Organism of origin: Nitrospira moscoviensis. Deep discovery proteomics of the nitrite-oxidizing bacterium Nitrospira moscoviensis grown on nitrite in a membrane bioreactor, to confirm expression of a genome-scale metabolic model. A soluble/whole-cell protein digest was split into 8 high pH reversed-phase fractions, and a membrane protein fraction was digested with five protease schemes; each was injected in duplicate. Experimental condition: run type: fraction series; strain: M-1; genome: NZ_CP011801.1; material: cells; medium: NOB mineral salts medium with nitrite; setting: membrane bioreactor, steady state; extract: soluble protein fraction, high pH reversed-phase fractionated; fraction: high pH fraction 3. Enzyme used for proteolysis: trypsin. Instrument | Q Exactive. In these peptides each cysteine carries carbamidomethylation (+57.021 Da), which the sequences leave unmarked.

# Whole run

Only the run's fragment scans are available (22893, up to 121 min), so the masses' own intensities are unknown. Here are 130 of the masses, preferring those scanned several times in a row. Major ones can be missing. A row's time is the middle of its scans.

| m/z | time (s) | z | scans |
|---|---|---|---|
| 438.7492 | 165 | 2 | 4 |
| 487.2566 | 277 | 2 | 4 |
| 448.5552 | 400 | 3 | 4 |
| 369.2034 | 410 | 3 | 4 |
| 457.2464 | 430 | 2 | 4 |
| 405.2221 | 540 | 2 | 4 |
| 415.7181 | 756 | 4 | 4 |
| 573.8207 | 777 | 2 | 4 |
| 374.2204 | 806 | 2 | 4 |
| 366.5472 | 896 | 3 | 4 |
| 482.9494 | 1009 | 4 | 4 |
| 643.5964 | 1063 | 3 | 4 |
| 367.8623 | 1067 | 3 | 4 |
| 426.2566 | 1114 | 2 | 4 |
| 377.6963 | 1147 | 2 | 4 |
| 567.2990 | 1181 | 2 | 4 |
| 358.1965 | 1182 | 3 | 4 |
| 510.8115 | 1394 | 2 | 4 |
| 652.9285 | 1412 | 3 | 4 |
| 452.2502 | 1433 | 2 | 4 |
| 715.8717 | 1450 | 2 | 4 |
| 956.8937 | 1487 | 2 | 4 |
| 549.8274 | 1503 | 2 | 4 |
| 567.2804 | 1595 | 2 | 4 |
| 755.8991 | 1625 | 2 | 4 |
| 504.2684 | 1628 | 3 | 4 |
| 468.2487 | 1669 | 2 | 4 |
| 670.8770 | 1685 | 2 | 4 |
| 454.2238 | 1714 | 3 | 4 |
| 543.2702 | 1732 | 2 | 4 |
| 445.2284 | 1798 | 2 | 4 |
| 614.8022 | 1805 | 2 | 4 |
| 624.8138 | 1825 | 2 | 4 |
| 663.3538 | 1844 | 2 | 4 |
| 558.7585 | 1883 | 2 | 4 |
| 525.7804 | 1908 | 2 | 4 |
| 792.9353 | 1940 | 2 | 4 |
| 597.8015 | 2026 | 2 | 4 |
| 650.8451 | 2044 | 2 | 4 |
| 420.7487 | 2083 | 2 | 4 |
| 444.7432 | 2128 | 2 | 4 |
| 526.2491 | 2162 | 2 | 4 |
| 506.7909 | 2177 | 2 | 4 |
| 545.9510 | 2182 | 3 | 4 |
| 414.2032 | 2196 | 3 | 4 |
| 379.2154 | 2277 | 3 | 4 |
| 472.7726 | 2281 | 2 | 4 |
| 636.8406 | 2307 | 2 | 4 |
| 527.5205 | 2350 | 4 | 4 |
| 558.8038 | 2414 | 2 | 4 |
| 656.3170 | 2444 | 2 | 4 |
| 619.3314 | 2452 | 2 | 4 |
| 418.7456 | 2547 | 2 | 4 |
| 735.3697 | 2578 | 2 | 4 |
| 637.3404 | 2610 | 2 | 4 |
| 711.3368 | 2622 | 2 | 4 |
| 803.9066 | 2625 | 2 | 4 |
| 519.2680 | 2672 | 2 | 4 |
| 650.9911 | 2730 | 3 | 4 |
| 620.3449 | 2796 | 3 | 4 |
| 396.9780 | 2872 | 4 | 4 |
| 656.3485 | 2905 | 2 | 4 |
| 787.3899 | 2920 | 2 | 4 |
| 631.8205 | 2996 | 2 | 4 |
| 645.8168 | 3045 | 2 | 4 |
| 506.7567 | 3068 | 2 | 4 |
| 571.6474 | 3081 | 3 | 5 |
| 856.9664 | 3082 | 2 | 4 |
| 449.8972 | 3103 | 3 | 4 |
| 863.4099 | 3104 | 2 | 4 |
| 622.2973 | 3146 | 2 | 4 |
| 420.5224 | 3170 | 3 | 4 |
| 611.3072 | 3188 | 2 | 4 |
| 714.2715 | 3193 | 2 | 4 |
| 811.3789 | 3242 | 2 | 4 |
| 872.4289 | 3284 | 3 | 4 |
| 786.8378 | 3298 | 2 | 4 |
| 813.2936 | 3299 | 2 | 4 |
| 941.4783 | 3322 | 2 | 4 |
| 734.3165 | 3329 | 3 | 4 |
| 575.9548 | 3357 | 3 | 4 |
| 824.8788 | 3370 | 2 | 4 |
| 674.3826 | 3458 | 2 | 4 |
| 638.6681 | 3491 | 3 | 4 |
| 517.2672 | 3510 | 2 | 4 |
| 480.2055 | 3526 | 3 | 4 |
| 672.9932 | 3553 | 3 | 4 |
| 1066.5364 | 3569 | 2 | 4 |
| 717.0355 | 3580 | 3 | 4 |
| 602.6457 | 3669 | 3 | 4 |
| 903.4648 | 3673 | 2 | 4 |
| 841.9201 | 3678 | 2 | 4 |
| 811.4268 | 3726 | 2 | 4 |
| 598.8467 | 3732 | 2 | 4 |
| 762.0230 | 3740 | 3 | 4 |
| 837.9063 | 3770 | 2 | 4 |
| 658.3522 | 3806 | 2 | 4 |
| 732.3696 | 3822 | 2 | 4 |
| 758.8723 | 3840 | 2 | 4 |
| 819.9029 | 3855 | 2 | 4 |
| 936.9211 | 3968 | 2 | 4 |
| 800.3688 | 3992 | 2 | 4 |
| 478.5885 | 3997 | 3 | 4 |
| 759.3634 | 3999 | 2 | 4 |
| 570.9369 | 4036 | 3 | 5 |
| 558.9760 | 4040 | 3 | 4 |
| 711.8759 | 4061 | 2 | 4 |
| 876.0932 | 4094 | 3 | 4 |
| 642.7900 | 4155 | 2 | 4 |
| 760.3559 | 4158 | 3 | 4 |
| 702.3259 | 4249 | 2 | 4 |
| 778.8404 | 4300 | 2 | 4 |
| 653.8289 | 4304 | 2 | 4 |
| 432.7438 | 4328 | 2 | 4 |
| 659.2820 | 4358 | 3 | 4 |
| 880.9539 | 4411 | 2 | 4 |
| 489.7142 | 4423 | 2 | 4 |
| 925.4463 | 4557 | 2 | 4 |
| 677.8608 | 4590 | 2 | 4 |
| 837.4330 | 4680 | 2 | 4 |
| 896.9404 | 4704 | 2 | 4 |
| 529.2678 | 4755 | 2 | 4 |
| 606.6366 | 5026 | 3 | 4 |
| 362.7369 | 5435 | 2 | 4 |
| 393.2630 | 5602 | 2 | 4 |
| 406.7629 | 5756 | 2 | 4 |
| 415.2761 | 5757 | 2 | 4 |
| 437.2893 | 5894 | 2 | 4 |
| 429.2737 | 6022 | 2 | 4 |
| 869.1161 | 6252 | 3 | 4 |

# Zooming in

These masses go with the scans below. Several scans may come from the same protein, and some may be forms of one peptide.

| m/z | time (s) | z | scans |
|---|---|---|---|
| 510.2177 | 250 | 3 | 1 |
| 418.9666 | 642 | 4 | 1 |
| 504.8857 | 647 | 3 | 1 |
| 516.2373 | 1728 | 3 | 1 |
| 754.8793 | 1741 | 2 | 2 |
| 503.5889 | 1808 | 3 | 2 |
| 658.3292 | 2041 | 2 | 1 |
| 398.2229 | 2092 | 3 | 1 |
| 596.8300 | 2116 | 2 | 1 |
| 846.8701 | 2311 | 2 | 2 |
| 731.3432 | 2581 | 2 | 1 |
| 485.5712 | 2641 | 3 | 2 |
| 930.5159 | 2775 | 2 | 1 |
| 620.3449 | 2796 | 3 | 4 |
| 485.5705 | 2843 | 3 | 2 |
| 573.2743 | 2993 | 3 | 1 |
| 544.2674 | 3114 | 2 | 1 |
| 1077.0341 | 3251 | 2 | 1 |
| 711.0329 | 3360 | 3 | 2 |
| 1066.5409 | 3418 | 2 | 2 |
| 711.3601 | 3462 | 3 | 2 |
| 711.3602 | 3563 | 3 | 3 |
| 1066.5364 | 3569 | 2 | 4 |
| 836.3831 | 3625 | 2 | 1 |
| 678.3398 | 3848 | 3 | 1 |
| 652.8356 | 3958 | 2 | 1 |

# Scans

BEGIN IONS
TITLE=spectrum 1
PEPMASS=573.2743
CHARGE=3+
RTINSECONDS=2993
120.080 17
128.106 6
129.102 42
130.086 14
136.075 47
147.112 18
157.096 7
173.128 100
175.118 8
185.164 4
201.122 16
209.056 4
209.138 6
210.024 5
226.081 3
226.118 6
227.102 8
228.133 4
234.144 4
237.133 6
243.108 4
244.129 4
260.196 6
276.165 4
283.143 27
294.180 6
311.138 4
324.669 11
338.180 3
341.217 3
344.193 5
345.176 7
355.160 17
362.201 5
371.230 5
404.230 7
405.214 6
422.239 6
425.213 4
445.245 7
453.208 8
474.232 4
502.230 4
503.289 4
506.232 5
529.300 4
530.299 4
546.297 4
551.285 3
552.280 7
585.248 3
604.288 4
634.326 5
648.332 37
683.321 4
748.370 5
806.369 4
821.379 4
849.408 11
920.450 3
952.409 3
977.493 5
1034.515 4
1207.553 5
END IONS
Call: TVYFDDKTNMDQLK
Match confidence: very strong, 99%
Other possibilities: none found
Source protein: Uncharacterized protein (NITMOv2_1768, A0A0K2GB67)
Fragment matches:
147.11 → y1 +K
260.20 → y2 +L
503.29 → y4 +DQ
634.33 → y5 +M
748.37 → y6 +N
849.41 → y7 +T
425.21 → y7++
977.49 → y8 +K
1207.55 → y10 +DD
604.29 → y10++
201.12 → b2 +TV
129.10 → y1-H2O
130.09 → y1-NH3
371.23 → y3-NH3
173.13 → a2
244.13 → int(DK)
283.14 → int(YF-CO)
311.14 → int(YF)
344.19 → int(KTN)
345.18 → int(DKT)
120.08 → imm F
136.08 → imm Y

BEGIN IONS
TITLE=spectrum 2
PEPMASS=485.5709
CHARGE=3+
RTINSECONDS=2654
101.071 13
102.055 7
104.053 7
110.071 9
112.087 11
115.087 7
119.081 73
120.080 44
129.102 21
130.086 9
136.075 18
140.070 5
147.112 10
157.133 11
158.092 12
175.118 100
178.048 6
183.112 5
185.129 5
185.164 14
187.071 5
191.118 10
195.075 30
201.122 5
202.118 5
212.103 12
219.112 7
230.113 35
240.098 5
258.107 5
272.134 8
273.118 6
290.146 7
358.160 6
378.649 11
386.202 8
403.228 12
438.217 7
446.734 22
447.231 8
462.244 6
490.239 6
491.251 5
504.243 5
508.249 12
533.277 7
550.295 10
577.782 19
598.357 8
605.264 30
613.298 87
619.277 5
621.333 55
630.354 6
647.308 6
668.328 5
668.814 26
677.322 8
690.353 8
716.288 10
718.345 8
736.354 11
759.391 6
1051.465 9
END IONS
Call: TQAFDRN(deam)AFLDR
Match confidence: very strong, 99%
Other possibilities: none found
Source protein: Uncharacterized protein (NITMOv2_1768, A0A0K2GB67)
Fragment matches:
175.12 → y1 +R
290.15 → y2 +D
403.23 → y3 +L
202.12 → y3++
550.30 → y4 +F
621.33 → y5 +A
736.35 → y6 +N(deam)
446.73 → y7++ +R
504.24 → y8++ +D
577.78 → y9++ +F
613.30 → y10++ +A
677.32 → y11++ +Q
230.11 → b2 +TQ
158.09 → y1-NH3
272.13 → y2-H2O
273.12 → y2-NH3
386.20 → y3-NH3
533.28 → y4-NH3
718.35 → y6-H2O
438.22 → y7-NH3++
668.33 → y11-H2O++
668.81 → y11-NH3++
212.10 → b2-H2O
187.07 → int(N(deam)A)
191.12 → int(AF-CO)
219.11 → int(AF)
490.24 → int(AFDR)
101.07 → imm Q
112.09 → imm R-NH3
120.08 → imm F

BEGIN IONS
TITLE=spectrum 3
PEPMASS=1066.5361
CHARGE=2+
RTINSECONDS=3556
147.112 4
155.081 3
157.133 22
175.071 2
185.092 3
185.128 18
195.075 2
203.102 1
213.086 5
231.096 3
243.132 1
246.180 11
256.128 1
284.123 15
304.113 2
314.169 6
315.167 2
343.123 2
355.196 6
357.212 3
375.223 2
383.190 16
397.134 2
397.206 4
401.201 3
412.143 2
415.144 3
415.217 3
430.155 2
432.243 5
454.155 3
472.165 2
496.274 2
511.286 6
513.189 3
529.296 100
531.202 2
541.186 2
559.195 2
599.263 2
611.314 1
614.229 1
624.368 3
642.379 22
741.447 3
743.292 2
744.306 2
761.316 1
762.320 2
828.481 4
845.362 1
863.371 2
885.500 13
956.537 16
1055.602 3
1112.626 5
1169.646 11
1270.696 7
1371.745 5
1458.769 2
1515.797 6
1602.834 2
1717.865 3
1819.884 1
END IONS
Call: AIETN(deam)SGSTTGGVAGSVLPGEVK
Match confidence: very strong, 98%
Other possibilities: none found
Source protein: Uncharacterized protein (NITMOv2_1768, A0A0K2GB67)
Fragment matches:
147.11 → y1 +K
246.18 → y2 +V
375.22 → y3 +E
432.24 → y4 +G
529.30 → y5 +P
642.38 → y6 +L
741.45 → y7 +V
828.48 → y8 +S
885.50 → y9 +G
956.54 → y10 +A
1055.60 → y11 +V
1112.63 → y12 +G
1169.65 → y13 +G
1270.70 → y14 +T
1371.75 → y15 +T
1458.77 → y16 +S
1515.80 → y17 +G
1602.83 → y18 +S
1717.87 → y19 +N(deam)
185.13 → b2 +AI
314.17 → b3 +E
415.22 → b4 +T
357.21 → y3-H2O
511.29 → y5-H2O
624.37 → y6-H2O
397.21 → b4-H2O
599.26 → b6-H2O
744.31 → b8-NH3
157.13 → a2
155.08 → int(PG)
185.09 → int(TT-H2O)
203.10 → int(TT)
213.09 → int(ET-H2O)
231.10 → int(ET)
243.13 → int(IE)
284.12 → int(PGE)
304.11 → int(TN(deam)S)
315.17 → int(TGGV)
383.19 → int(PGEV)

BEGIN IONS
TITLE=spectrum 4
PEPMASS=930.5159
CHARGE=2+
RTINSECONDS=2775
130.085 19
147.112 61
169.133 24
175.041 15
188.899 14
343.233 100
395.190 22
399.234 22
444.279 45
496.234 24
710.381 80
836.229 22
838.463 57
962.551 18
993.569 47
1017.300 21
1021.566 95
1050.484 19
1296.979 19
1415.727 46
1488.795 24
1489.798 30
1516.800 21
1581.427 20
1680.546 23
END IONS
Call: LERPVDTPLPPAETPVK via the M+1 peak
Match confidence: strong, 90%
Other possibilities: none found
Source protein: Putative general secretion pathway protein D (NITMOv2_4575, A0A0K2GJ26)
Fragment matches:
147.11 → y1 +K
343.23 → y3 +PV
444.28 → y4 +T
838.46 → y8
399.23 → b3 +LER
710.38 → b6 +PVD
1021.57 → b9 +TPL
1516.80 → b14
130.09 → y1-NH3
993.57 → a9
1488.80 → a14
395.19 → int(PPAE)
1489.80 → a14 M+1

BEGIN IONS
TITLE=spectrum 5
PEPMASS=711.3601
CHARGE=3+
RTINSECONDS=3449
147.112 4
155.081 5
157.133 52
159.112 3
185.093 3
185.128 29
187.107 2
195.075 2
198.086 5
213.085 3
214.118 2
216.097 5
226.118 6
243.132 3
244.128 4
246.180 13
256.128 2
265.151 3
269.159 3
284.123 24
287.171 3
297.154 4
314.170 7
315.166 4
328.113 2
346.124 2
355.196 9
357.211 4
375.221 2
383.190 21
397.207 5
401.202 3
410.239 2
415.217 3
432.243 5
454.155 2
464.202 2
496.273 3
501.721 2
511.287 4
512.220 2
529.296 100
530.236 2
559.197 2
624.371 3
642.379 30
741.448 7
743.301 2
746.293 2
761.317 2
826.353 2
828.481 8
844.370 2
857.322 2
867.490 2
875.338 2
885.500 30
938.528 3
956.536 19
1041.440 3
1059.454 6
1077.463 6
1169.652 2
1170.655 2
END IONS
The same neutral mass as scan 3, in a different charge state, but 2 min earlier. Shared peaks include scan 3's y4, y5, y6, y7, y8, y9, y10 and y13.
Call: AIETN(deam)SGSTTGGVAGSVLPGEVK
Match confidence: strong, 95%
Other possibilities: none found
Source protein: Uncharacterized protein (NITMOv2_1768, A0A0K2GB67)
Fragment matches:
147.11 → y1 +K
246.18 → y2 +V
375.22 → y3 +E
432.24 → y4 +G
529.30 → y5 +P
265.15 → y5++
642.38 → y6 +L
741.45 → y7 +V
828.48 → y8 +S
885.50 → y9 +G
956.54 → y10 +A
1169.65 → y13 +GGV
185.13 → b2 +AI
314.17 → b3 +E
415.22 → b4 +T
1077.46 → b12
357.21 → y3-H2O
511.29 → y5-H2O
624.37 → y6-H2O
867.49 → y9-H2O
938.53 → y10-H2O
397.21 → b4-H2O
844.37 → b9-H2O
1059.45 → b12-H2O
157.13 → a2
155.08 → int(PG)
159.11 → int(SV-CO)
187.11 → int(SV)
198.09 → int(TGG-H2O)
214.12 → int(GGV)
216.10 → int(TGG)
226.12 → int(GSV-H2O)
243.13 → int(IE)
244.13 → int(GSV)
284.12 → int(PGE)
315.17 → int(TGGV)
328.11 → int(ETN(deam)-H2O)
346.12 → int(ETN(deam))
383.19 → int(PGEV)
1170.66 → y13 M+1

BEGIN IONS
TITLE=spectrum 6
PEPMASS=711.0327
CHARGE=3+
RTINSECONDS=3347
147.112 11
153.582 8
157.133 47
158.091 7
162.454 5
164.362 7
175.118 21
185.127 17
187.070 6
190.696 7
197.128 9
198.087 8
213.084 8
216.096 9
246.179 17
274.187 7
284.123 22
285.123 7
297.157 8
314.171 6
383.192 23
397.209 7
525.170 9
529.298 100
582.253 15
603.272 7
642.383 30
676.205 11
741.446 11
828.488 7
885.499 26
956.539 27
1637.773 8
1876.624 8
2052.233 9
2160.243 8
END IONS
Relative to scan 3, this peptide measures about 0.98 Da lighter. Recurring here: scan 3's y1, y2, y5, y6, y7, y8, y9 and y10.
Call: AIETNSGSTTGGVAGSVLPGEVK
Match confidence: strong, 90%
Other possibilities: none found
Source protein: Uncharacterized protein (NITMOv2_1768, A0A0K2GB67)
Fragment matches:
147.11 → y1 +K
246.18 → y2 +V
529.30 → y5 +PGE
642.38 → y6 +L
741.45 → y7 +V
828.49 → y8 +S
885.50 → y9 +G
956.54 → y10 +A
185.13 → b2 +AI
314.17 → b3 +E
397.21 → b4-H2O
157.13 → a2
187.07 → int(GE)
198.09 → int(TN-H2O)
216.10 → int(TN)
284.12 → int(PGE)
383.19 → int(PGEV)

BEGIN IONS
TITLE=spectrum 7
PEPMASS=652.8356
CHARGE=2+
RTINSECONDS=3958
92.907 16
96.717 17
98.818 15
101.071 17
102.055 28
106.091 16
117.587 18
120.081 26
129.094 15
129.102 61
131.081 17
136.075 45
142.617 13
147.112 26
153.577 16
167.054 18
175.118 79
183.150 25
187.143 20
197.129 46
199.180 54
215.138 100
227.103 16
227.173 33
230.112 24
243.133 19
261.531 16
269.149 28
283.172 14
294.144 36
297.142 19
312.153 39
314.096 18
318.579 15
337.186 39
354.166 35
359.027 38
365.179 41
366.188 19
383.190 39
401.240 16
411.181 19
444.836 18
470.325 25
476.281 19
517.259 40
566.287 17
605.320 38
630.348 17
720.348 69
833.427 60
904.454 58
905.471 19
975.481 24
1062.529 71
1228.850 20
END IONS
Call: ELSAALDELTSR
Match confidence: very strong, 99%
Other possibilities: none found
Source protein: Putative Radical SAM protein (NITMOv2_0038, A0A0K2G7C2)
Fragment matches:
175.12 → y1 +R
476.28 → y4 +LTS
605.32 → y5 +E
720.35 → y6 +D
833.43 → y7 +L
904.45 → y8 +A
1062.53 → y10 +SA
243.13 → b2 +EL
312.15 → b3-H2O
383.19 → b4-H2O
102.06 → a1
215.14 → a2
230.11 → int(SAA)

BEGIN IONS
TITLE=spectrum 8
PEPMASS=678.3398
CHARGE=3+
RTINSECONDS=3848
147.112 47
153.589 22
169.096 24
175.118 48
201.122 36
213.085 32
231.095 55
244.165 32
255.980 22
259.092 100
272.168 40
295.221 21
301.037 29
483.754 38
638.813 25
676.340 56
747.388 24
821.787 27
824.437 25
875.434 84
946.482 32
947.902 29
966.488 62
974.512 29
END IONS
Call: RYDGIAAQVIEVCNEAPK
Match confidence: strong, 90%
Other possibilities: none found
Source protein: Putative Radical SAM protein (NITMOv2_0038, A0A0K2G7C2)
Fragment matches:
147.11 → y1 +K
244.17 → y2 +P
676.34 → b6
747.39 → b7 +A
875.43 → b8 +Q
974.51 → b9 +V

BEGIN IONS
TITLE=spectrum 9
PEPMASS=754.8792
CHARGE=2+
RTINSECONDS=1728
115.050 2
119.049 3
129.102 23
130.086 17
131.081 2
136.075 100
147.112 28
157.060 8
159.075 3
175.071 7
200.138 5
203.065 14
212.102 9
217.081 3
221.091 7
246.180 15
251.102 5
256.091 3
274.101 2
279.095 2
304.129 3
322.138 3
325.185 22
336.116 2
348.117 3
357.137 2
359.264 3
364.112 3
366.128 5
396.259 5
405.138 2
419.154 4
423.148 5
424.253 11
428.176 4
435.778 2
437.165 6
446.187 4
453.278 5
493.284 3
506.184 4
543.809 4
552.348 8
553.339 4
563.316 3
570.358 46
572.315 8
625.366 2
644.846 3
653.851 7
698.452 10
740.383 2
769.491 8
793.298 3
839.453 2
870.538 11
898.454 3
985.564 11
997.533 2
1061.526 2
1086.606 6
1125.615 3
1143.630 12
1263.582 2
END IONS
Call: SDYGTDTAKPNLVK
Match confidence: very strong, 99%
Other possibilities: none found
Source protein: Uncharacterized protein (NITMOv2_1768, A0A0K2GB67)
Fragment matches:
147.11 → y1 +K
246.18 → y2 +V
359.26 → y3 +L
570.36 → y5 +PN
698.45 → y6 +K
769.49 → y7 +A
870.54 → y8 +T
985.56 → y9 +D
493.28 → y9++
1086.61 → y10 +T
543.81 → y10++
1143.63 → y11 +G
572.32 → y11++
653.85 → y12++ +Y
203.07 → b2 +SD
366.13 → b3 +Y
423.15 → b4 +G
1263.58 → b12
129.10 → y1-H2O
130.09 → y1-NH3
1125.62 → y11-H2O
563.32 → y11-H2O++
644.85 → y12-H2O++
348.12 → b3-H2O
405.14 → b4-H2O
506.18 → b5-H2O
793.30 → b8-H2O
175.07 → a2
131.08 → int(GT-CO)
159.08 → int(GT)
200.14 → int(AK)
212.10 → int(PN)
217.08 → int(TD)
221.09 → int(YG)
251.10 → int(DY-CO)
256.09 → int(GTD-H2O)
274.10 → int(GTD)
279.10 → int(DY)
304.13 → int(YGT-H2O)
322.14 → int(YGT)
325.19 → int(PNL)
336.12 → int(DYG)
424.25 → int(PNLV)
437.17 → int(DYGT)
453.28 → int(KPNL)
136.08 → imm Y

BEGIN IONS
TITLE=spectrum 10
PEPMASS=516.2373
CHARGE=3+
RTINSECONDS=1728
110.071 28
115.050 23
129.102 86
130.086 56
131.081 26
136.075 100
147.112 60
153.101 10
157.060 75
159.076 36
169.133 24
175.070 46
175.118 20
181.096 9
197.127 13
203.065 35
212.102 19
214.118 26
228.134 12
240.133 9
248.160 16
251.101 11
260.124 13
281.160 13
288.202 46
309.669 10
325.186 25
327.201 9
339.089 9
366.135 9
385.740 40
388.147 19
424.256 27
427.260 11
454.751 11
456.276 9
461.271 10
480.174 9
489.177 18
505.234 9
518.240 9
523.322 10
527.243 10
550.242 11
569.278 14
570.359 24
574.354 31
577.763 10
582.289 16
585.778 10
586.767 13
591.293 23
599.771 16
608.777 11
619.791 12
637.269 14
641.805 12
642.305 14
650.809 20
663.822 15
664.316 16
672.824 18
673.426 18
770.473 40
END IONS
Call: SDYGTDTAKPNLVK plus a calcium ion in place of two protons (+37.947 Da), site not determined
Match confidence: weak, 40%
Other possibilities: none found
Source protein: Uncharacterized protein (NITMOv2_1768, A0A0K2GB67), if the peptide is right
Fragment matches:
147.11 → y1 +K
570.36 → y5
591.29 → y11++
672.82 → y12++ +Y
203.07 → b2 +SD
489.18 → b9++
129.10 → y1-H2O
130.09 → y1-NH3
456.28 → y4-NH3
427.26 → y8-NH3++
582.29 → y11-H2O++
663.82 → y12-H2O++
664.32 → y12-NH3++
480.17 → b9-H2O++
175.07 → a2
325.19 → int(PNL)
327.20 → int(NLV)
424.26 → int(PNLV)
136.08 → imm Y

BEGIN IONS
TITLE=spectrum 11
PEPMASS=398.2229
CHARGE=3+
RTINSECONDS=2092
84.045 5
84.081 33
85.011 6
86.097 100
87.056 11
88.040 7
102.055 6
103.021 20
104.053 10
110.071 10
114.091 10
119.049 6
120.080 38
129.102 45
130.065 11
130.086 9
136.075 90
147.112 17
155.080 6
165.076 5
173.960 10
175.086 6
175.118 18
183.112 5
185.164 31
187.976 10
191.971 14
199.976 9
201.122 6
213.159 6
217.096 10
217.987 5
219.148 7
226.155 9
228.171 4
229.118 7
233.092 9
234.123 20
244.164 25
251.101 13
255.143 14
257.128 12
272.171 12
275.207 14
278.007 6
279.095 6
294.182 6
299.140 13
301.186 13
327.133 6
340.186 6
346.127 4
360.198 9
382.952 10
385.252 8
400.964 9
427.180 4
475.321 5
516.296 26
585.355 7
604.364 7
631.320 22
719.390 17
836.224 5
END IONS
Call: NFVLDETVKK
Match confidence: very strong, 99%
Other possibilities: none found
Source protein: Putative general secretion pathway protein D (NITMOv2_4575, A0A0K2GJ26)
Fragment matches:
147.11 → y1 +K
275.21 → y2 +K
475.32 → y4 +TV
604.36 → y5 +E
719.39 → y6 +D
360.20 → y6++
129.10 → y1-H2O
130.09 → y1-NH3
87.06 → a1
234.12 → a2
84.05 → imm E-H2O
84.08 → imm K-NH3
86.10 → imm L/I
88.04 → imm D
102.06 → imm E
120.08 → imm F

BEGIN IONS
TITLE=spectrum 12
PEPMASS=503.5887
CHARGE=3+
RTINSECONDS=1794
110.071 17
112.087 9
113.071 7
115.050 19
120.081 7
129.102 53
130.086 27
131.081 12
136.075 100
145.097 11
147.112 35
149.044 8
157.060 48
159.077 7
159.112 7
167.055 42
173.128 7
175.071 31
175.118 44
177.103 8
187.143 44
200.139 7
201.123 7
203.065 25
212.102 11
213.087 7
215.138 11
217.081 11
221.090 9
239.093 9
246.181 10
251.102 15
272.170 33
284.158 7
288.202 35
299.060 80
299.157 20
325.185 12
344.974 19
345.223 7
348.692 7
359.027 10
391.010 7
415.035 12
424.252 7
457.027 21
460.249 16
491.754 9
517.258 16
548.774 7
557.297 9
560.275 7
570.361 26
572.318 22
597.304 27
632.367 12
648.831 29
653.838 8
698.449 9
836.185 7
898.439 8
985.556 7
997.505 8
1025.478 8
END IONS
The same neutral mass as scan 9, in a different charge state. The peaks in common include that scan's b2, y1, y2, y5, y6, y9, y11++ and y12++.
Call: SDYGTDTAKPNLVK
Match confidence: very strong, 99%
Other possibilities: none found
Source protein: Uncharacterized protein (NITMOv2_1768, A0A0K2GB67)
Fragment matches:
147.11 → y1 +K
246.18 → y2 +V
570.36 → y5 +PNL
698.45 → y6 +K
985.56 → y9 +DTA
572.32 → y11++ +GT
653.84 → y12++ +Y
203.07 → b2 +SD
129.10 → y1-H2O
130.09 → y1-NH3
175.07 → a2
325.19 → int(PNL)
424.25 → int(PNLV)
136.08 → imm Y

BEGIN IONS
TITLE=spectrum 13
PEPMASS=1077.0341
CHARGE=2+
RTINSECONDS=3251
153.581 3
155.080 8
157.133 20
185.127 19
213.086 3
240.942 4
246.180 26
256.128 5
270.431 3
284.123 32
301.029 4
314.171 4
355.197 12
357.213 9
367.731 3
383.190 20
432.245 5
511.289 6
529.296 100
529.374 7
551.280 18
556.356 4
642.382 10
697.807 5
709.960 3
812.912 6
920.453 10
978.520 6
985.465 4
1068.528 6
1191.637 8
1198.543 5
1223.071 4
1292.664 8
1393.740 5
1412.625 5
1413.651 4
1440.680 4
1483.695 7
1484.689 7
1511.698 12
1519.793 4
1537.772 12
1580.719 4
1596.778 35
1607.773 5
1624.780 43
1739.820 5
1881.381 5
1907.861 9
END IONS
Call: no peptide assigned

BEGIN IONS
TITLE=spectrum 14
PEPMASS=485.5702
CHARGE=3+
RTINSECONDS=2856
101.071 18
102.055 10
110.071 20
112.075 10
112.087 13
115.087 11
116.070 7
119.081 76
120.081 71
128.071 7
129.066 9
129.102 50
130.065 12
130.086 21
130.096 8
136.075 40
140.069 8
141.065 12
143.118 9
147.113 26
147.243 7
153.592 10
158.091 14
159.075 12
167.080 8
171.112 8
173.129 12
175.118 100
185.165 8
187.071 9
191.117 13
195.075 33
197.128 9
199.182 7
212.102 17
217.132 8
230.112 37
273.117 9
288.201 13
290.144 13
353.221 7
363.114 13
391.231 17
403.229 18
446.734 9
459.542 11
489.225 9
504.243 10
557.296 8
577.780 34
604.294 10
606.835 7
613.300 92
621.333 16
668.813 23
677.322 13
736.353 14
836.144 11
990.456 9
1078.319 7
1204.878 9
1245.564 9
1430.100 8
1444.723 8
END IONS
Same precursor as scan 2, but 3 min later. The peaks in common include that scan's y3, y5, y6, y7++, y8++, y9++, y10++ and y11++.
Call: TQAFDRN(deam)AFLDR
Match confidence: very strong, 99%
Other possibilities: none found
Source protein: Uncharacterized protein (NITMOv2_1768, A0A0K2GB67)
Fragment matches:
175.12 → y1 +R
290.14 → y2 +D
403.23 → y3 +L
621.33 → y5 +AF
736.35 → y6 +N(deam)
446.73 → y7++ +R
504.24 → y8++ +D
577.78 → y9++ +F
613.30 → y10++ +A
677.32 → y11++ +Q
230.11 → b2 +TQ
158.09 → y1-NH3
273.12 → y2-NH3
990.46 → y8-NH3
604.29 → y10-H2O++
668.81 → y11-NH3++
212.10 → b2-H2O
159.08 → int(N(deam)A-CO)
187.07 → int(N(deam)A)
101.07 → imm Q
112.09 → imm R-NH3
120.08 → imm F

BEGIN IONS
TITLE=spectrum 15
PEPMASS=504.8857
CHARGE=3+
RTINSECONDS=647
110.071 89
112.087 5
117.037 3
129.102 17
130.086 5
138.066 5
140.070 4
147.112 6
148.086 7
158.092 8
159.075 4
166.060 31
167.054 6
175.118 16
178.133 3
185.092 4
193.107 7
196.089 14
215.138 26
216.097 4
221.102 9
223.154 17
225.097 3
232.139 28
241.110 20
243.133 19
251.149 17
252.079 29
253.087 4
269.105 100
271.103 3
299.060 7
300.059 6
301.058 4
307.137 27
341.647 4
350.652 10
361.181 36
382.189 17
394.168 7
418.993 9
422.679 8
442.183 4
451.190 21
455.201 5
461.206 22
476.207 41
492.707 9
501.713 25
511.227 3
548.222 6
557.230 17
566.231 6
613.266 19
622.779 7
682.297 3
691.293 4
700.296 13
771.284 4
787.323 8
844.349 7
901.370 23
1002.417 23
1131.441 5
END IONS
Call: MHLETGGSSHDEGR
Match confidence: very strong, 99%
Other possibilities: none found
Source protein: Uncharacterized protein (NITMOv2_1768, A0A0K2GB67)
Fragment matches:
175.12 → y1 +R
232.14 → y2 +G
361.18 → y3 +E
476.21 → y4 +D
613.27 → y5 +H
307.14 → y5++
700.30 → y6 +S
350.65 → y6++
787.32 → y7 +S
394.17 → y7++
844.35 → y8 +G
422.68 → y8++
901.37 → y9 +G
451.19 → y9++
1002.42 → y10 +T
501.71 → y10++
566.23 → y11++ +E
622.78 → y12++ +L
461.21 → y13+++ +H
269.11 → b2 +MH
382.19 → b3 +L
511.23 → b4 +E
158.09 → y1-NH3
341.65 → y6-H2O++
442.18 → y9-H2O++
492.71 → y10-H2O++
557.23 → y11-H2O++
241.11 → a2
159.08 → int(TG)
215.14 → int(LE-CO)
216.10 → int(TGG)
223.15 → int(HL-CO)
225.10 → int(SH)
243.13 → int(LE)
251.15 → int(HL)
110.07 → imm H
112.09 → imm R-NH3

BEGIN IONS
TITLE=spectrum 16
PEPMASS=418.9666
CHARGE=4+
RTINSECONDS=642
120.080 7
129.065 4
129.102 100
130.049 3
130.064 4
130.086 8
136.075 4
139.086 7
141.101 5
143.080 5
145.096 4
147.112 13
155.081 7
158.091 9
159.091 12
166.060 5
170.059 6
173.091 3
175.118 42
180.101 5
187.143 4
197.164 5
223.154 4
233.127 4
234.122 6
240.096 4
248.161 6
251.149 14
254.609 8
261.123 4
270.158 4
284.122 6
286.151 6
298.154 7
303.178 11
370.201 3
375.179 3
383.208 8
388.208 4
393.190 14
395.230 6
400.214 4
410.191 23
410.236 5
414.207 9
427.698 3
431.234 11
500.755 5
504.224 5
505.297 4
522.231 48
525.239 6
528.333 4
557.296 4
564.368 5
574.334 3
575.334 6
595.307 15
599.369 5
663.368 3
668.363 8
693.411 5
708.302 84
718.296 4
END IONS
Call: LHHKPGELSGGEQQR
Match confidence: very strong, 99%
Other possibilities: none found
Source protein: Lipoprotein-releasing system, ATP-binding protein LolD (lolD, A0A0K2GCM8)
Fragment matches:
175.12 → y1 +R
303.18 → y2 +Q
431.23 → y3 +Q
251.15 → b2 +LH
388.21 → b3 +H
400.21 → b7++
557.30 → b11++
158.09 → y1-NH3
286.15 → y2-NH3
414.21 → y3-NH3
370.20 → b3-H2O
223.15 → a2
284.12 → int(PGE)

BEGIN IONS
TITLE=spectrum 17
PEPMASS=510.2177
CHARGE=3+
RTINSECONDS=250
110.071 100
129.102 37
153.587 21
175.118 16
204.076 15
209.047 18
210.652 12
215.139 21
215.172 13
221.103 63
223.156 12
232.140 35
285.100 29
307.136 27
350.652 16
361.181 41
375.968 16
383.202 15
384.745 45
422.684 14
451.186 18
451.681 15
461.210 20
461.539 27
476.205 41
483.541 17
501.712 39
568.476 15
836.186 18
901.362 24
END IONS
Compared with scan 15, this peptide measures about 16.00 Da heavier. Recurring here: that scan's y3, y4, y5++, y6++, y8++, y9, y9++ and y10++. Shifted by that mass: that scan's b2 to 285.10.
Call: M(ox)HLETGGSSHDEGR
Match confidence: very strong, 99%
Other possibilities: none found
Source protein: Uncharacterized protein (NITMOv2_1768, A0A0K2GB67)
Fragment matches:
175.12 → y1 +R
232.14 → y2 +G
361.18 → y3 +E
476.21 → y4 +D
307.14 → y5++ +H
350.65 → y6++ +S
422.68 → y8++ +GS
901.36 → y9 +G
451.19 → y9++
501.71 → y10++ +T
285.10 → b2 +M(ox)H
221.10 → b2-CH4SO
110.07 → imm H

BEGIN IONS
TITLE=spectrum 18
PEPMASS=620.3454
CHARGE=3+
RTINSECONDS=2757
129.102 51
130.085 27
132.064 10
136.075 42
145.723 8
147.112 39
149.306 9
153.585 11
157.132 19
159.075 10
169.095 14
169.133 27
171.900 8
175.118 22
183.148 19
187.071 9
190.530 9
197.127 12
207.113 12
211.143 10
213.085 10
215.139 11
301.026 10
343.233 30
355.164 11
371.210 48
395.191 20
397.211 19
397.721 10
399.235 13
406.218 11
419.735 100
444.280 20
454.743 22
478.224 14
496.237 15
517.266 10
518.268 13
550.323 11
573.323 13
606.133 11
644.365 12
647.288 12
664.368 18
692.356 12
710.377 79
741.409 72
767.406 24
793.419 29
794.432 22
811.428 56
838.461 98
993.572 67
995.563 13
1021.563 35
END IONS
Call: LERPVDTPLPPAETPVK
Match confidence: very strong, 99%
Other possibilities: none found
Source protein: Putative general secretion pathway protein D (NITMOv2_4575, A0A0K2GJ26)
Fragment matches:
147.11 → y1 +K
343.23 → y3 +PV
444.28 → y4 +T
573.32 → y5 +E
644.37 → y6 +A
741.41 → y7 +P
371.21 → y7++
838.46 → y8 +P
419.74 → y8++
399.24 → b3 +LER
710.38 → b6 +PVD
811.43 → b7 +T
406.22 → b7++
454.74 → b8++ +P
1021.56 → b9 +L
129.10 → y1-H2O
130.09 → y1-NH3
793.42 → b7-H2O
397.21 → b7-H2O++
215.14 → a2
993.57 → a9
169.10 → int(PA)
169.13 → int(PV-CO)
183.15 → int(PL-CO)
197.13 → int(PV)
211.14 → int(PL)
395.19 → int(PPAE)
496.24 → int(PPAET)

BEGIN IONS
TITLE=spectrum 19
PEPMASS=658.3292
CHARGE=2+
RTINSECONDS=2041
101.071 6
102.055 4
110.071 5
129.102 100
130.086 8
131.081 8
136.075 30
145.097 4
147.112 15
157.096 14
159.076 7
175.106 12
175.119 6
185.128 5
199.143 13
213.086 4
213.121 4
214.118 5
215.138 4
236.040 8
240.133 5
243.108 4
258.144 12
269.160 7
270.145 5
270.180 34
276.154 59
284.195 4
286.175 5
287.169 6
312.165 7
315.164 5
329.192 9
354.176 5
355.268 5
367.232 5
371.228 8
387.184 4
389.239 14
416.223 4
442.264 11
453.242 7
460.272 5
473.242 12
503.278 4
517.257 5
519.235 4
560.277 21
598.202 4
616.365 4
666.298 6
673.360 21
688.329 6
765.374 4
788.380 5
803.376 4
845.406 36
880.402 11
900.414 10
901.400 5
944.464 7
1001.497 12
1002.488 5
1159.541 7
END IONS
Call: GVGTGVGDISGSPGR
Match confidence: very strong, 99%
Other possibilities: none found
Source protein: Uncharacterized protein (NITMOv2_1768, A0A0K2GB67)
Fragment matches:
175.12 → y1 +R
329.19 → y3 +PG
416.22 → y4 +S
473.24 → y5 +G
560.28 → y6 +S
673.36 → y7 +I
788.38 → y8 +D
845.41 → y9 +G
1001.50 → y11 +GV
157.10 → b2 +GV
214.12 → b3 +G
315.16 → b4 +T
312.17 → y3-NH3
354.18 → b5-H2O
453.24 → b6-H2O
129.10 → a2
287.17 → a4
131.08 → int(GT-CO)
159.08 → int(GT)
240.13 → int(VGT-H2O)
258.14 → int(VGT)

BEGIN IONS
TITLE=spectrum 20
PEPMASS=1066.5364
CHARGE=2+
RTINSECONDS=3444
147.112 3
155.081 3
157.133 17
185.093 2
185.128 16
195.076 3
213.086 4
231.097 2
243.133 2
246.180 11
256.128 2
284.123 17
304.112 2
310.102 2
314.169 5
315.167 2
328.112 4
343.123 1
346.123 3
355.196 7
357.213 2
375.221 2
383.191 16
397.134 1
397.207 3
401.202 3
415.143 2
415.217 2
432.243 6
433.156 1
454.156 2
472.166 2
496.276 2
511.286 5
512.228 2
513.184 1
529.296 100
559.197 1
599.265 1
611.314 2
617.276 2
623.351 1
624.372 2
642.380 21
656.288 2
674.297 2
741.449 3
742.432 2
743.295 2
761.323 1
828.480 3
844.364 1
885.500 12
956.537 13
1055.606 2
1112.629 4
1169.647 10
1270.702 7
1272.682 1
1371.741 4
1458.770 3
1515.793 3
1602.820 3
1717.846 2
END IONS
Same neutral mass as scan 5, at another charge and at about the same time. Recurring here: scan 5's y4, y5, y6, y7, y8, y9, y10 and y13.
Call: AIETN(deam)SGSTTGGVAGSVLPGEVK
Match confidence: very strong, 99%
Other possibilities: none found
Source protein: Uncharacterized protein (NITMOv2_1768, A0A0K2GB67)
Fragment matches:
147.11 → y1 +K
246.18 → y2 +V
375.22 → y3 +E
432.24 → y4 +G
529.30 → y5 +P
642.38 → y6 +L
741.45 → y7 +V
828.48 → y8 +S
885.50 → y9 +G
956.54 → y10 +A
1055.61 → y11 +V
1112.63 → y12 +G
1169.65 → y13 +G
1270.70 → y14 +T
1371.74 → y15 +T
1458.77 → y16 +S
1515.79 → y17 +G
1602.82 → y18 +S
1717.85 → y19 +N(deam)
185.13 → b2 +AI
314.17 → b3 +E
415.22 → b4 +T
617.28 → b6 +N(deam)S
674.30 → b7 +G
761.32 → b8 +S
357.21 → y3-H2O
511.29 → y5-H2O
624.37 → y6-H2O
397.21 → b4-H2O
512.23 → b5-H2O
599.27 → b6-H2O
656.29 → b7-H2O
844.36 → b9-H2O
157.13 → a2
155.08 → int(PG)
213.09 → int(ET-H2O)
231.10 → int(ET)
243.13 → int(IE)
284.12 → int(PGE)
304.11 → int(TN(deam)S)
315.17 → int(TGGV)
328.11 → int(ETN(deam)-H2O)
346.12 → int(ETN(deam))
383.19 → int(PGEV)
433.16 → int(ETN(deam)S)

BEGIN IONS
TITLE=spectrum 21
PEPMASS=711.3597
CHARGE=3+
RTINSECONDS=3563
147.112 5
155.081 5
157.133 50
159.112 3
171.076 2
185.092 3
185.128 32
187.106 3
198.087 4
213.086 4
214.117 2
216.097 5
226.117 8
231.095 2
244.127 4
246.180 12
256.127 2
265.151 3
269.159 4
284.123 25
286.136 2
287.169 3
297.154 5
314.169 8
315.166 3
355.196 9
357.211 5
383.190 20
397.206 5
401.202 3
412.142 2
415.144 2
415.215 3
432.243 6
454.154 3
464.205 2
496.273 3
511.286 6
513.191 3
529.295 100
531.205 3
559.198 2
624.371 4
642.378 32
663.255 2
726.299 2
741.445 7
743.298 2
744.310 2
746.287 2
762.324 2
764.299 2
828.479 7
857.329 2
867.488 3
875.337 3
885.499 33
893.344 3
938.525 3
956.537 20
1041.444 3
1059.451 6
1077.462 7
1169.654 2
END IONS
The same neutral mass as scan 3, in a different charge state and at about the same time. Shared peaks include scan 3's y4, y5, y6, y7, y8, y9, y10 and y13.
Call: AIETN(deam)SGSTTGGVAGSVLPGEVK
Match confidence: strong, 85%
Other possibilities: none found
Source protein: Uncharacterized protein (NITMOv2_1768, A0A0K2GB67)
Fragment matches:
147.11 → y1 +K
246.18 → y2 +V
432.24 → y4 +GE
529.30 → y5 +P
265.15 → y5++
642.38 → y6 +L
741.45 → y7 +V
828.48 → y8 +S
885.50 → y9 +G
956.54 → y10 +A
1169.65 → y13 +GGV
185.13 → b2 +AI
314.17 → b3 +E
415.22 → b4 +T
1077.46 → b12
357.21 → y3-H2O
511.29 → y5-H2O
624.37 → y6-H2O
867.49 → y9-H2O
938.53 → y10-H2O
397.21 → b4-H2O
1059.45 → b12-H2O
157.13 → a2
155.08 → int(PG)
159.11 → int(SV-CO)
187.11 → int(SV)
198.09 → int(TGG-H2O)
213.09 → int(ET-H2O)
214.12 → int(GGV)
216.10 → int(TGG)
226.12 → int(GSV-H2O)
231.10 → int(ET)
244.13 → int(GSV)
284.12 → int(PGE)
286.14 → int(GEV)
315.17 → int(TGGV)
383.19 → int(PGEV)

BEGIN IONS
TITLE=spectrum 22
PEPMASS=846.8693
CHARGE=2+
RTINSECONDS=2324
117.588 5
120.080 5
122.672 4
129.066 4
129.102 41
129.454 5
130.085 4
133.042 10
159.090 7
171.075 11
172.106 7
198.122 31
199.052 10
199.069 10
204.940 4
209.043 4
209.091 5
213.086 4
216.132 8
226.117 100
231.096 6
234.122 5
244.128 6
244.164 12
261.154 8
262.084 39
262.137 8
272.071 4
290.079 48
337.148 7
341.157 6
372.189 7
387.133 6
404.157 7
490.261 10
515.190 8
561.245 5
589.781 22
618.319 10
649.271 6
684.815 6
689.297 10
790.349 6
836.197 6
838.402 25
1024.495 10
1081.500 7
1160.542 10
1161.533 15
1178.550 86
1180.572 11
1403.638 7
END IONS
Call: CEPQPGWGYQTQNK
Match confidence: very strong, 99%
Other possibilities: none found
Source protein: Uncharacterized protein (NITMOv2_1768, A0A0K2GB67)
Fragment matches:
261.15 → y2 +NK
490.26 → y4 +TQ
618.32 → y5 +Q
838.40 → y7 +GY
1081.50 → y9 +GW
1178.55 → y10 +P
589.78 → y10++
290.08 → b2 +CE
387.13 → b3 +P
515.19 → b4 +Q
129.10 → y1-H2O
130.09 → y1-NH3
244.13 → y2-NH3
372.19 → y3-NH3
1160.54 → y10-H2O
1161.53 → y10-NH3
272.07 → b2-H2O
133.04 → a1
262.08 → a2
198.12 → int(PQ-CO)
226.12 → int(PQ)
341.16 → int(PGW)
561.25 → int(PGWGY)
689.30 → int(PGWGYQ)
159.09 → imm W

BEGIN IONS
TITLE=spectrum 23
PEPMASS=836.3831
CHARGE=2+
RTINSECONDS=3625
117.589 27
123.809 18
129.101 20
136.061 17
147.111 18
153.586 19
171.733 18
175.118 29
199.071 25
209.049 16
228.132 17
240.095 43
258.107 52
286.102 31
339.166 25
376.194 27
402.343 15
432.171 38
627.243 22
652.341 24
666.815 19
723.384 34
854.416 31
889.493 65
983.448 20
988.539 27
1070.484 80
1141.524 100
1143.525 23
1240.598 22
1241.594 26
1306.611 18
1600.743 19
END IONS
Call: SSEQVASEMAYLSNR
Match confidence: very strong, 99%
Other possibilities: none found
Source protein: Putative Radical SAM protein (NITMOv2_0038, A0A0K2G7C2)
Fragment matches:
175.12 → y1 +R
376.19 → y3 +SN
652.34 → y5 +YL
723.38 → y6 +A
854.42 → y7 +M
983.45 → y8 +E
1070.48 → y9 +S
1141.52 → y10 +A
1240.60 → y11 +V
432.17 → b4
286.10 → b3-H2O
228.13 → int(QV)
240.10 → int(EQ-H2O)
258.11 → int(EQ)
1241.59 → y11 M+1

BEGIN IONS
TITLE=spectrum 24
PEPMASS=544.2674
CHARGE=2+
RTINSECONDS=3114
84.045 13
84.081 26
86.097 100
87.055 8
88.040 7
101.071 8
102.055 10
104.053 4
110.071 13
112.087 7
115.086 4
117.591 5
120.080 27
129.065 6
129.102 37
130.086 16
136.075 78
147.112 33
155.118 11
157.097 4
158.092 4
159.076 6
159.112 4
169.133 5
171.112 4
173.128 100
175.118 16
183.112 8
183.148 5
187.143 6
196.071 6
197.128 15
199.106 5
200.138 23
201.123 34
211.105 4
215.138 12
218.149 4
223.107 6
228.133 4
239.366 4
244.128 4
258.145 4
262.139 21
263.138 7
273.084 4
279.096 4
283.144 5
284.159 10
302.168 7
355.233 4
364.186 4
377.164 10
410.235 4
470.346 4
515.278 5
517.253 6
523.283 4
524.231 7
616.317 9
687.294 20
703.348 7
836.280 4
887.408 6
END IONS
Call: SLTVYFDDK
Match confidence: very strong, 99%
Other possibilities: none found
Source protein: Uncharacterized protein (NITMOv2_1768, A0A0K2GB67)
Fragment matches:
147.11 → y1 +K
262.14 → y2 +D
377.16 → y3 +D
524.23 → y4 +F
687.29 → y5 +Y
887.41 → y7 +TV
201.12 → b2 +SL
302.17 → b3 +T
129.10 → y1-H2O
130.09 → y1-NH3
244.13 → y2-H2O
183.11 → b2-H2O
284.16 → b3-H2O
173.13 → a2
187.14 → int(LT-CO)
197.13 → int(LT-H2O)
215.14 → int(LT)
263.14 → int(VY)
364.19 → int(TVY)
84.08 → imm K-NH3
86.10 → imm L/I
88.04 → imm D
120.08 → imm F
136.08 → imm Y

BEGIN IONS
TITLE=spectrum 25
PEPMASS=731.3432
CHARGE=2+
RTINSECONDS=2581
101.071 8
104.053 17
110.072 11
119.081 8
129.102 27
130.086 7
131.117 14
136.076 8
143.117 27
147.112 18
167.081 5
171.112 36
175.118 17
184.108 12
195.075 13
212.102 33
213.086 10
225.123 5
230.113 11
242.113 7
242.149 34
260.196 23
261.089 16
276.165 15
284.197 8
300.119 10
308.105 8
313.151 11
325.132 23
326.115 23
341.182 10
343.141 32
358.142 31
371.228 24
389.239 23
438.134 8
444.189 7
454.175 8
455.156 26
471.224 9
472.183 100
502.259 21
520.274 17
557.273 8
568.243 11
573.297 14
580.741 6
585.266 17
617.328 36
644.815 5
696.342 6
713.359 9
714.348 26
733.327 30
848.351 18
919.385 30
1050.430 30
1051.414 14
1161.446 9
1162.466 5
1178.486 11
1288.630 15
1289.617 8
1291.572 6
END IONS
Call: AVLQMADCAPETR
Match confidence: very strong, 99%
Other possibilities: none found
Source protein: Putative UDP-alpha-N-acetylglucosamine 3-alpha-N-acetyl-L-fucosaminyltransferase (NITMOv2_3490, A0A0K2GGZ6)
Fragment matches:
175.12 → y1 +R
276.17 → y2 +T
502.26 → y4 +PE
573.30 → y5 +A
733.33 → y6 +C
848.35 → y7 +D
919.39 → y8 +A
1050.43 → y9 +M
1178.49 → y10 +Q
1291.57 → y11 +L
171.11 → b2 +AV
284.20 → b3 +L
580.74 → y10-H2O++
143.12 → a2
101.07 → imm Q
104.05 → imm M

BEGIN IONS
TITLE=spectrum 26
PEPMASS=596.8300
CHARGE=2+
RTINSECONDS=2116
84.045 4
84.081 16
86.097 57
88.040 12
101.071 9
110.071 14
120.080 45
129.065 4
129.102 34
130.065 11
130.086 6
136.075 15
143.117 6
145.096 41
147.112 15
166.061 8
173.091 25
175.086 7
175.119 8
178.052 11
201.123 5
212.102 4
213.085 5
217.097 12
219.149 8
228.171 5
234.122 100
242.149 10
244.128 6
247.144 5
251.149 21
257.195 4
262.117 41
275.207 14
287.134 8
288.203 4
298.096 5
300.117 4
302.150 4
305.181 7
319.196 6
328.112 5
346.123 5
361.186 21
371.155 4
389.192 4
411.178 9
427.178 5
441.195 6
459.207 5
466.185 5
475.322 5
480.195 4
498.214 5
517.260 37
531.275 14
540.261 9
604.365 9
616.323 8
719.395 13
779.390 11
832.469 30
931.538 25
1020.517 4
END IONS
Same neutral mass as scan 11, at another charge and at about the same time. Shared peaks include that scan's y1, y2, y4, y5 and y6.
Call: NFVLDETVKK
Match confidence: very strong, 99%
Other possibilities: none found
Source protein: Putative general secretion pathway protein D (NITMOv2_4575, A0A0K2GJ26)
Fragment matches:
147.11 → y1 +K
275.21 → y2 +K
475.32 → y4 +TV
604.37 → y5 +E
719.40 → y6 +D
832.47 → y7 +L
931.54 → y8 +V
262.12 → b2 +NF
361.19 → b3 +V
129.10 → y1-H2O
130.09 → y1-NH3
257.20 → y2-H2O
234.12 → a2
201.12 → int(TV)
219.15 → int(FV-CO)
228.17 → int(VK)
247.14 → int(FV)
328.11 → int(DET-H2O)
346.12 → int(DET)
459.21 → int(LDET)
84.05 → imm E-H2O
84.08 → imm K-NH3
86.10 → imm L/I
88.04 → imm D
120.08 → imm F

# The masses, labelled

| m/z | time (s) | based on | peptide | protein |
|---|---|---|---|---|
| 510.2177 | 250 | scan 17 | M(ox)HLETGGSSHDEGR | Uncharacterized protein (A0A0K2GB67) |
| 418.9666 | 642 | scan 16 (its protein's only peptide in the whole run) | LHHKPGELSGGEQQR | lolD (rests on one peptide) |
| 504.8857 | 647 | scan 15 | MHLETGGSSHDEGR | Uncharacterized protein (A0A0K2GB67) |
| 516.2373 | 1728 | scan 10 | SDYGTDTAKPNLVK with a calcium ion in place of two protons (+37.947 Da); the site is not settled (only a guess) | Uncharacterized protein (A0A0K2GB67), if the peptide is right |
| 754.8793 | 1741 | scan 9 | SDYGTDTAKPNLVK | Uncharacterized protein (A0A0K2GB67) |
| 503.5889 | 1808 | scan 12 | SDYGTDTAKPNLVK | Uncharacterized protein (A0A0K2GB67) |
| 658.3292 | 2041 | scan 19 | GVGTGVGDISGSPGR | Uncharacterized protein (A0A0K2GB67) |
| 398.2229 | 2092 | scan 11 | NFVLDETVKK | Putative general secretion pathway protein D (A0A0K2GJ26) |
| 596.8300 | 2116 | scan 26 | NFVLDETVKK | Putative general secretion pathway protein D (A0A0K2GJ26) |
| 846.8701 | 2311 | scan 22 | CEPQPGWGYQTQNK | Uncharacterized protein (A0A0K2GB67) |
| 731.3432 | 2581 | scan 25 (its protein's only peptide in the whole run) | AVLQMADCAPETR | Putative UDP-alpha-N-acetylglucosamine 3-alpha-N-acetyl-L-fucosaminyltransferase (A0A0K2GGZ6) (rests on one peptide) |
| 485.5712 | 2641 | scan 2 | TQAFDRN(deam)AFLDR | Uncharacterized protein (A0A0K2GB67) |
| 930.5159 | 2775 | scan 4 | LERPVDTPLPPAETPVK via the M+1 peak | Putative general secretion pathway protein D (A0A0K2GJ26) |
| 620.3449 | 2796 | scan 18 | LERPVDTPLPPAETPVK | Putative general secretion pathway protein D (A0A0K2GJ26) |
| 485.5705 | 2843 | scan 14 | TQAFDRN(deam)AFLDR | Uncharacterized protein (A0A0K2GB67) |
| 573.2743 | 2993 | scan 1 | TVYFDDKTNMDQLK | Uncharacterized protein (A0A0K2GB67) |
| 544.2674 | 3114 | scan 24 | SLTVYFDDK | Uncharacterized protein (A0A0K2GB67) |
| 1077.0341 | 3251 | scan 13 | unlabelled | - |
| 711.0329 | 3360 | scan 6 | AIETNSGSTTGGVAGSVLPGEVK | Uncharacterized protein (A0A0K2GB67) |
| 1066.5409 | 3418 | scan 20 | AIETN(deam)SGSTTGGVAGSVLPGEVK | Uncharacterized protein (A0A0K2GB67) |
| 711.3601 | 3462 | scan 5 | AIETN(deam)SGSTTGGVAGSVLPGEVK | Uncharacterized protein (A0A0K2GB67) |
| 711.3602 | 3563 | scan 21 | AIETN(deam)SGSTTGGVAGSVLPGEVK | Uncharacterized protein (A0A0K2GB67) |
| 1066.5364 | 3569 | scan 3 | AIETN(deam)SGSTTGGVAGSVLPGEVK | Uncharacterized protein (A0A0K2GB67) |
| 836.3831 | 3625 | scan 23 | SSEQVASEMAYLSNR | Putative Radical SAM protein (A0A0K2G7C2) |
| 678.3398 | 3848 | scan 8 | RYDGIAAQVIEVCNEAPK | Putative Radical SAM protein (A0A0K2G7C2) |
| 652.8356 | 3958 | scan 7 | ELSAALDELTSR | Putative Radical SAM protein (A0A0K2G7C2) |

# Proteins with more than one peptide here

- Scans 1, 2, 3, 5, 6, 9, 12, 14, 15, 17, 19, 20, 21, 22 and 24: 8 peptides of Uncharacterized protein (NITMOv2_1768, A0A0K2GB67). These scans cover residues 36-62, 83-96, 104-119, 177-199 and 218-245 of its 248 residues. Scan 10 may belong here too.
- Scans 4, 11, 18 and 26: 2 peptides of Putative general secretion pathway protein D (NITMOv2_4575, A0A0K2GJ26). These scans cover residues 111-120 and 549-565 of its 567 residues.
- Scans 7, 8 and 23: 3 peptides of Putative Radical SAM protein (NITMOv2_0038, A0A0K2G7C2). These scans cover residues 296-310, 548-565 and 586-597 of its 618 residues.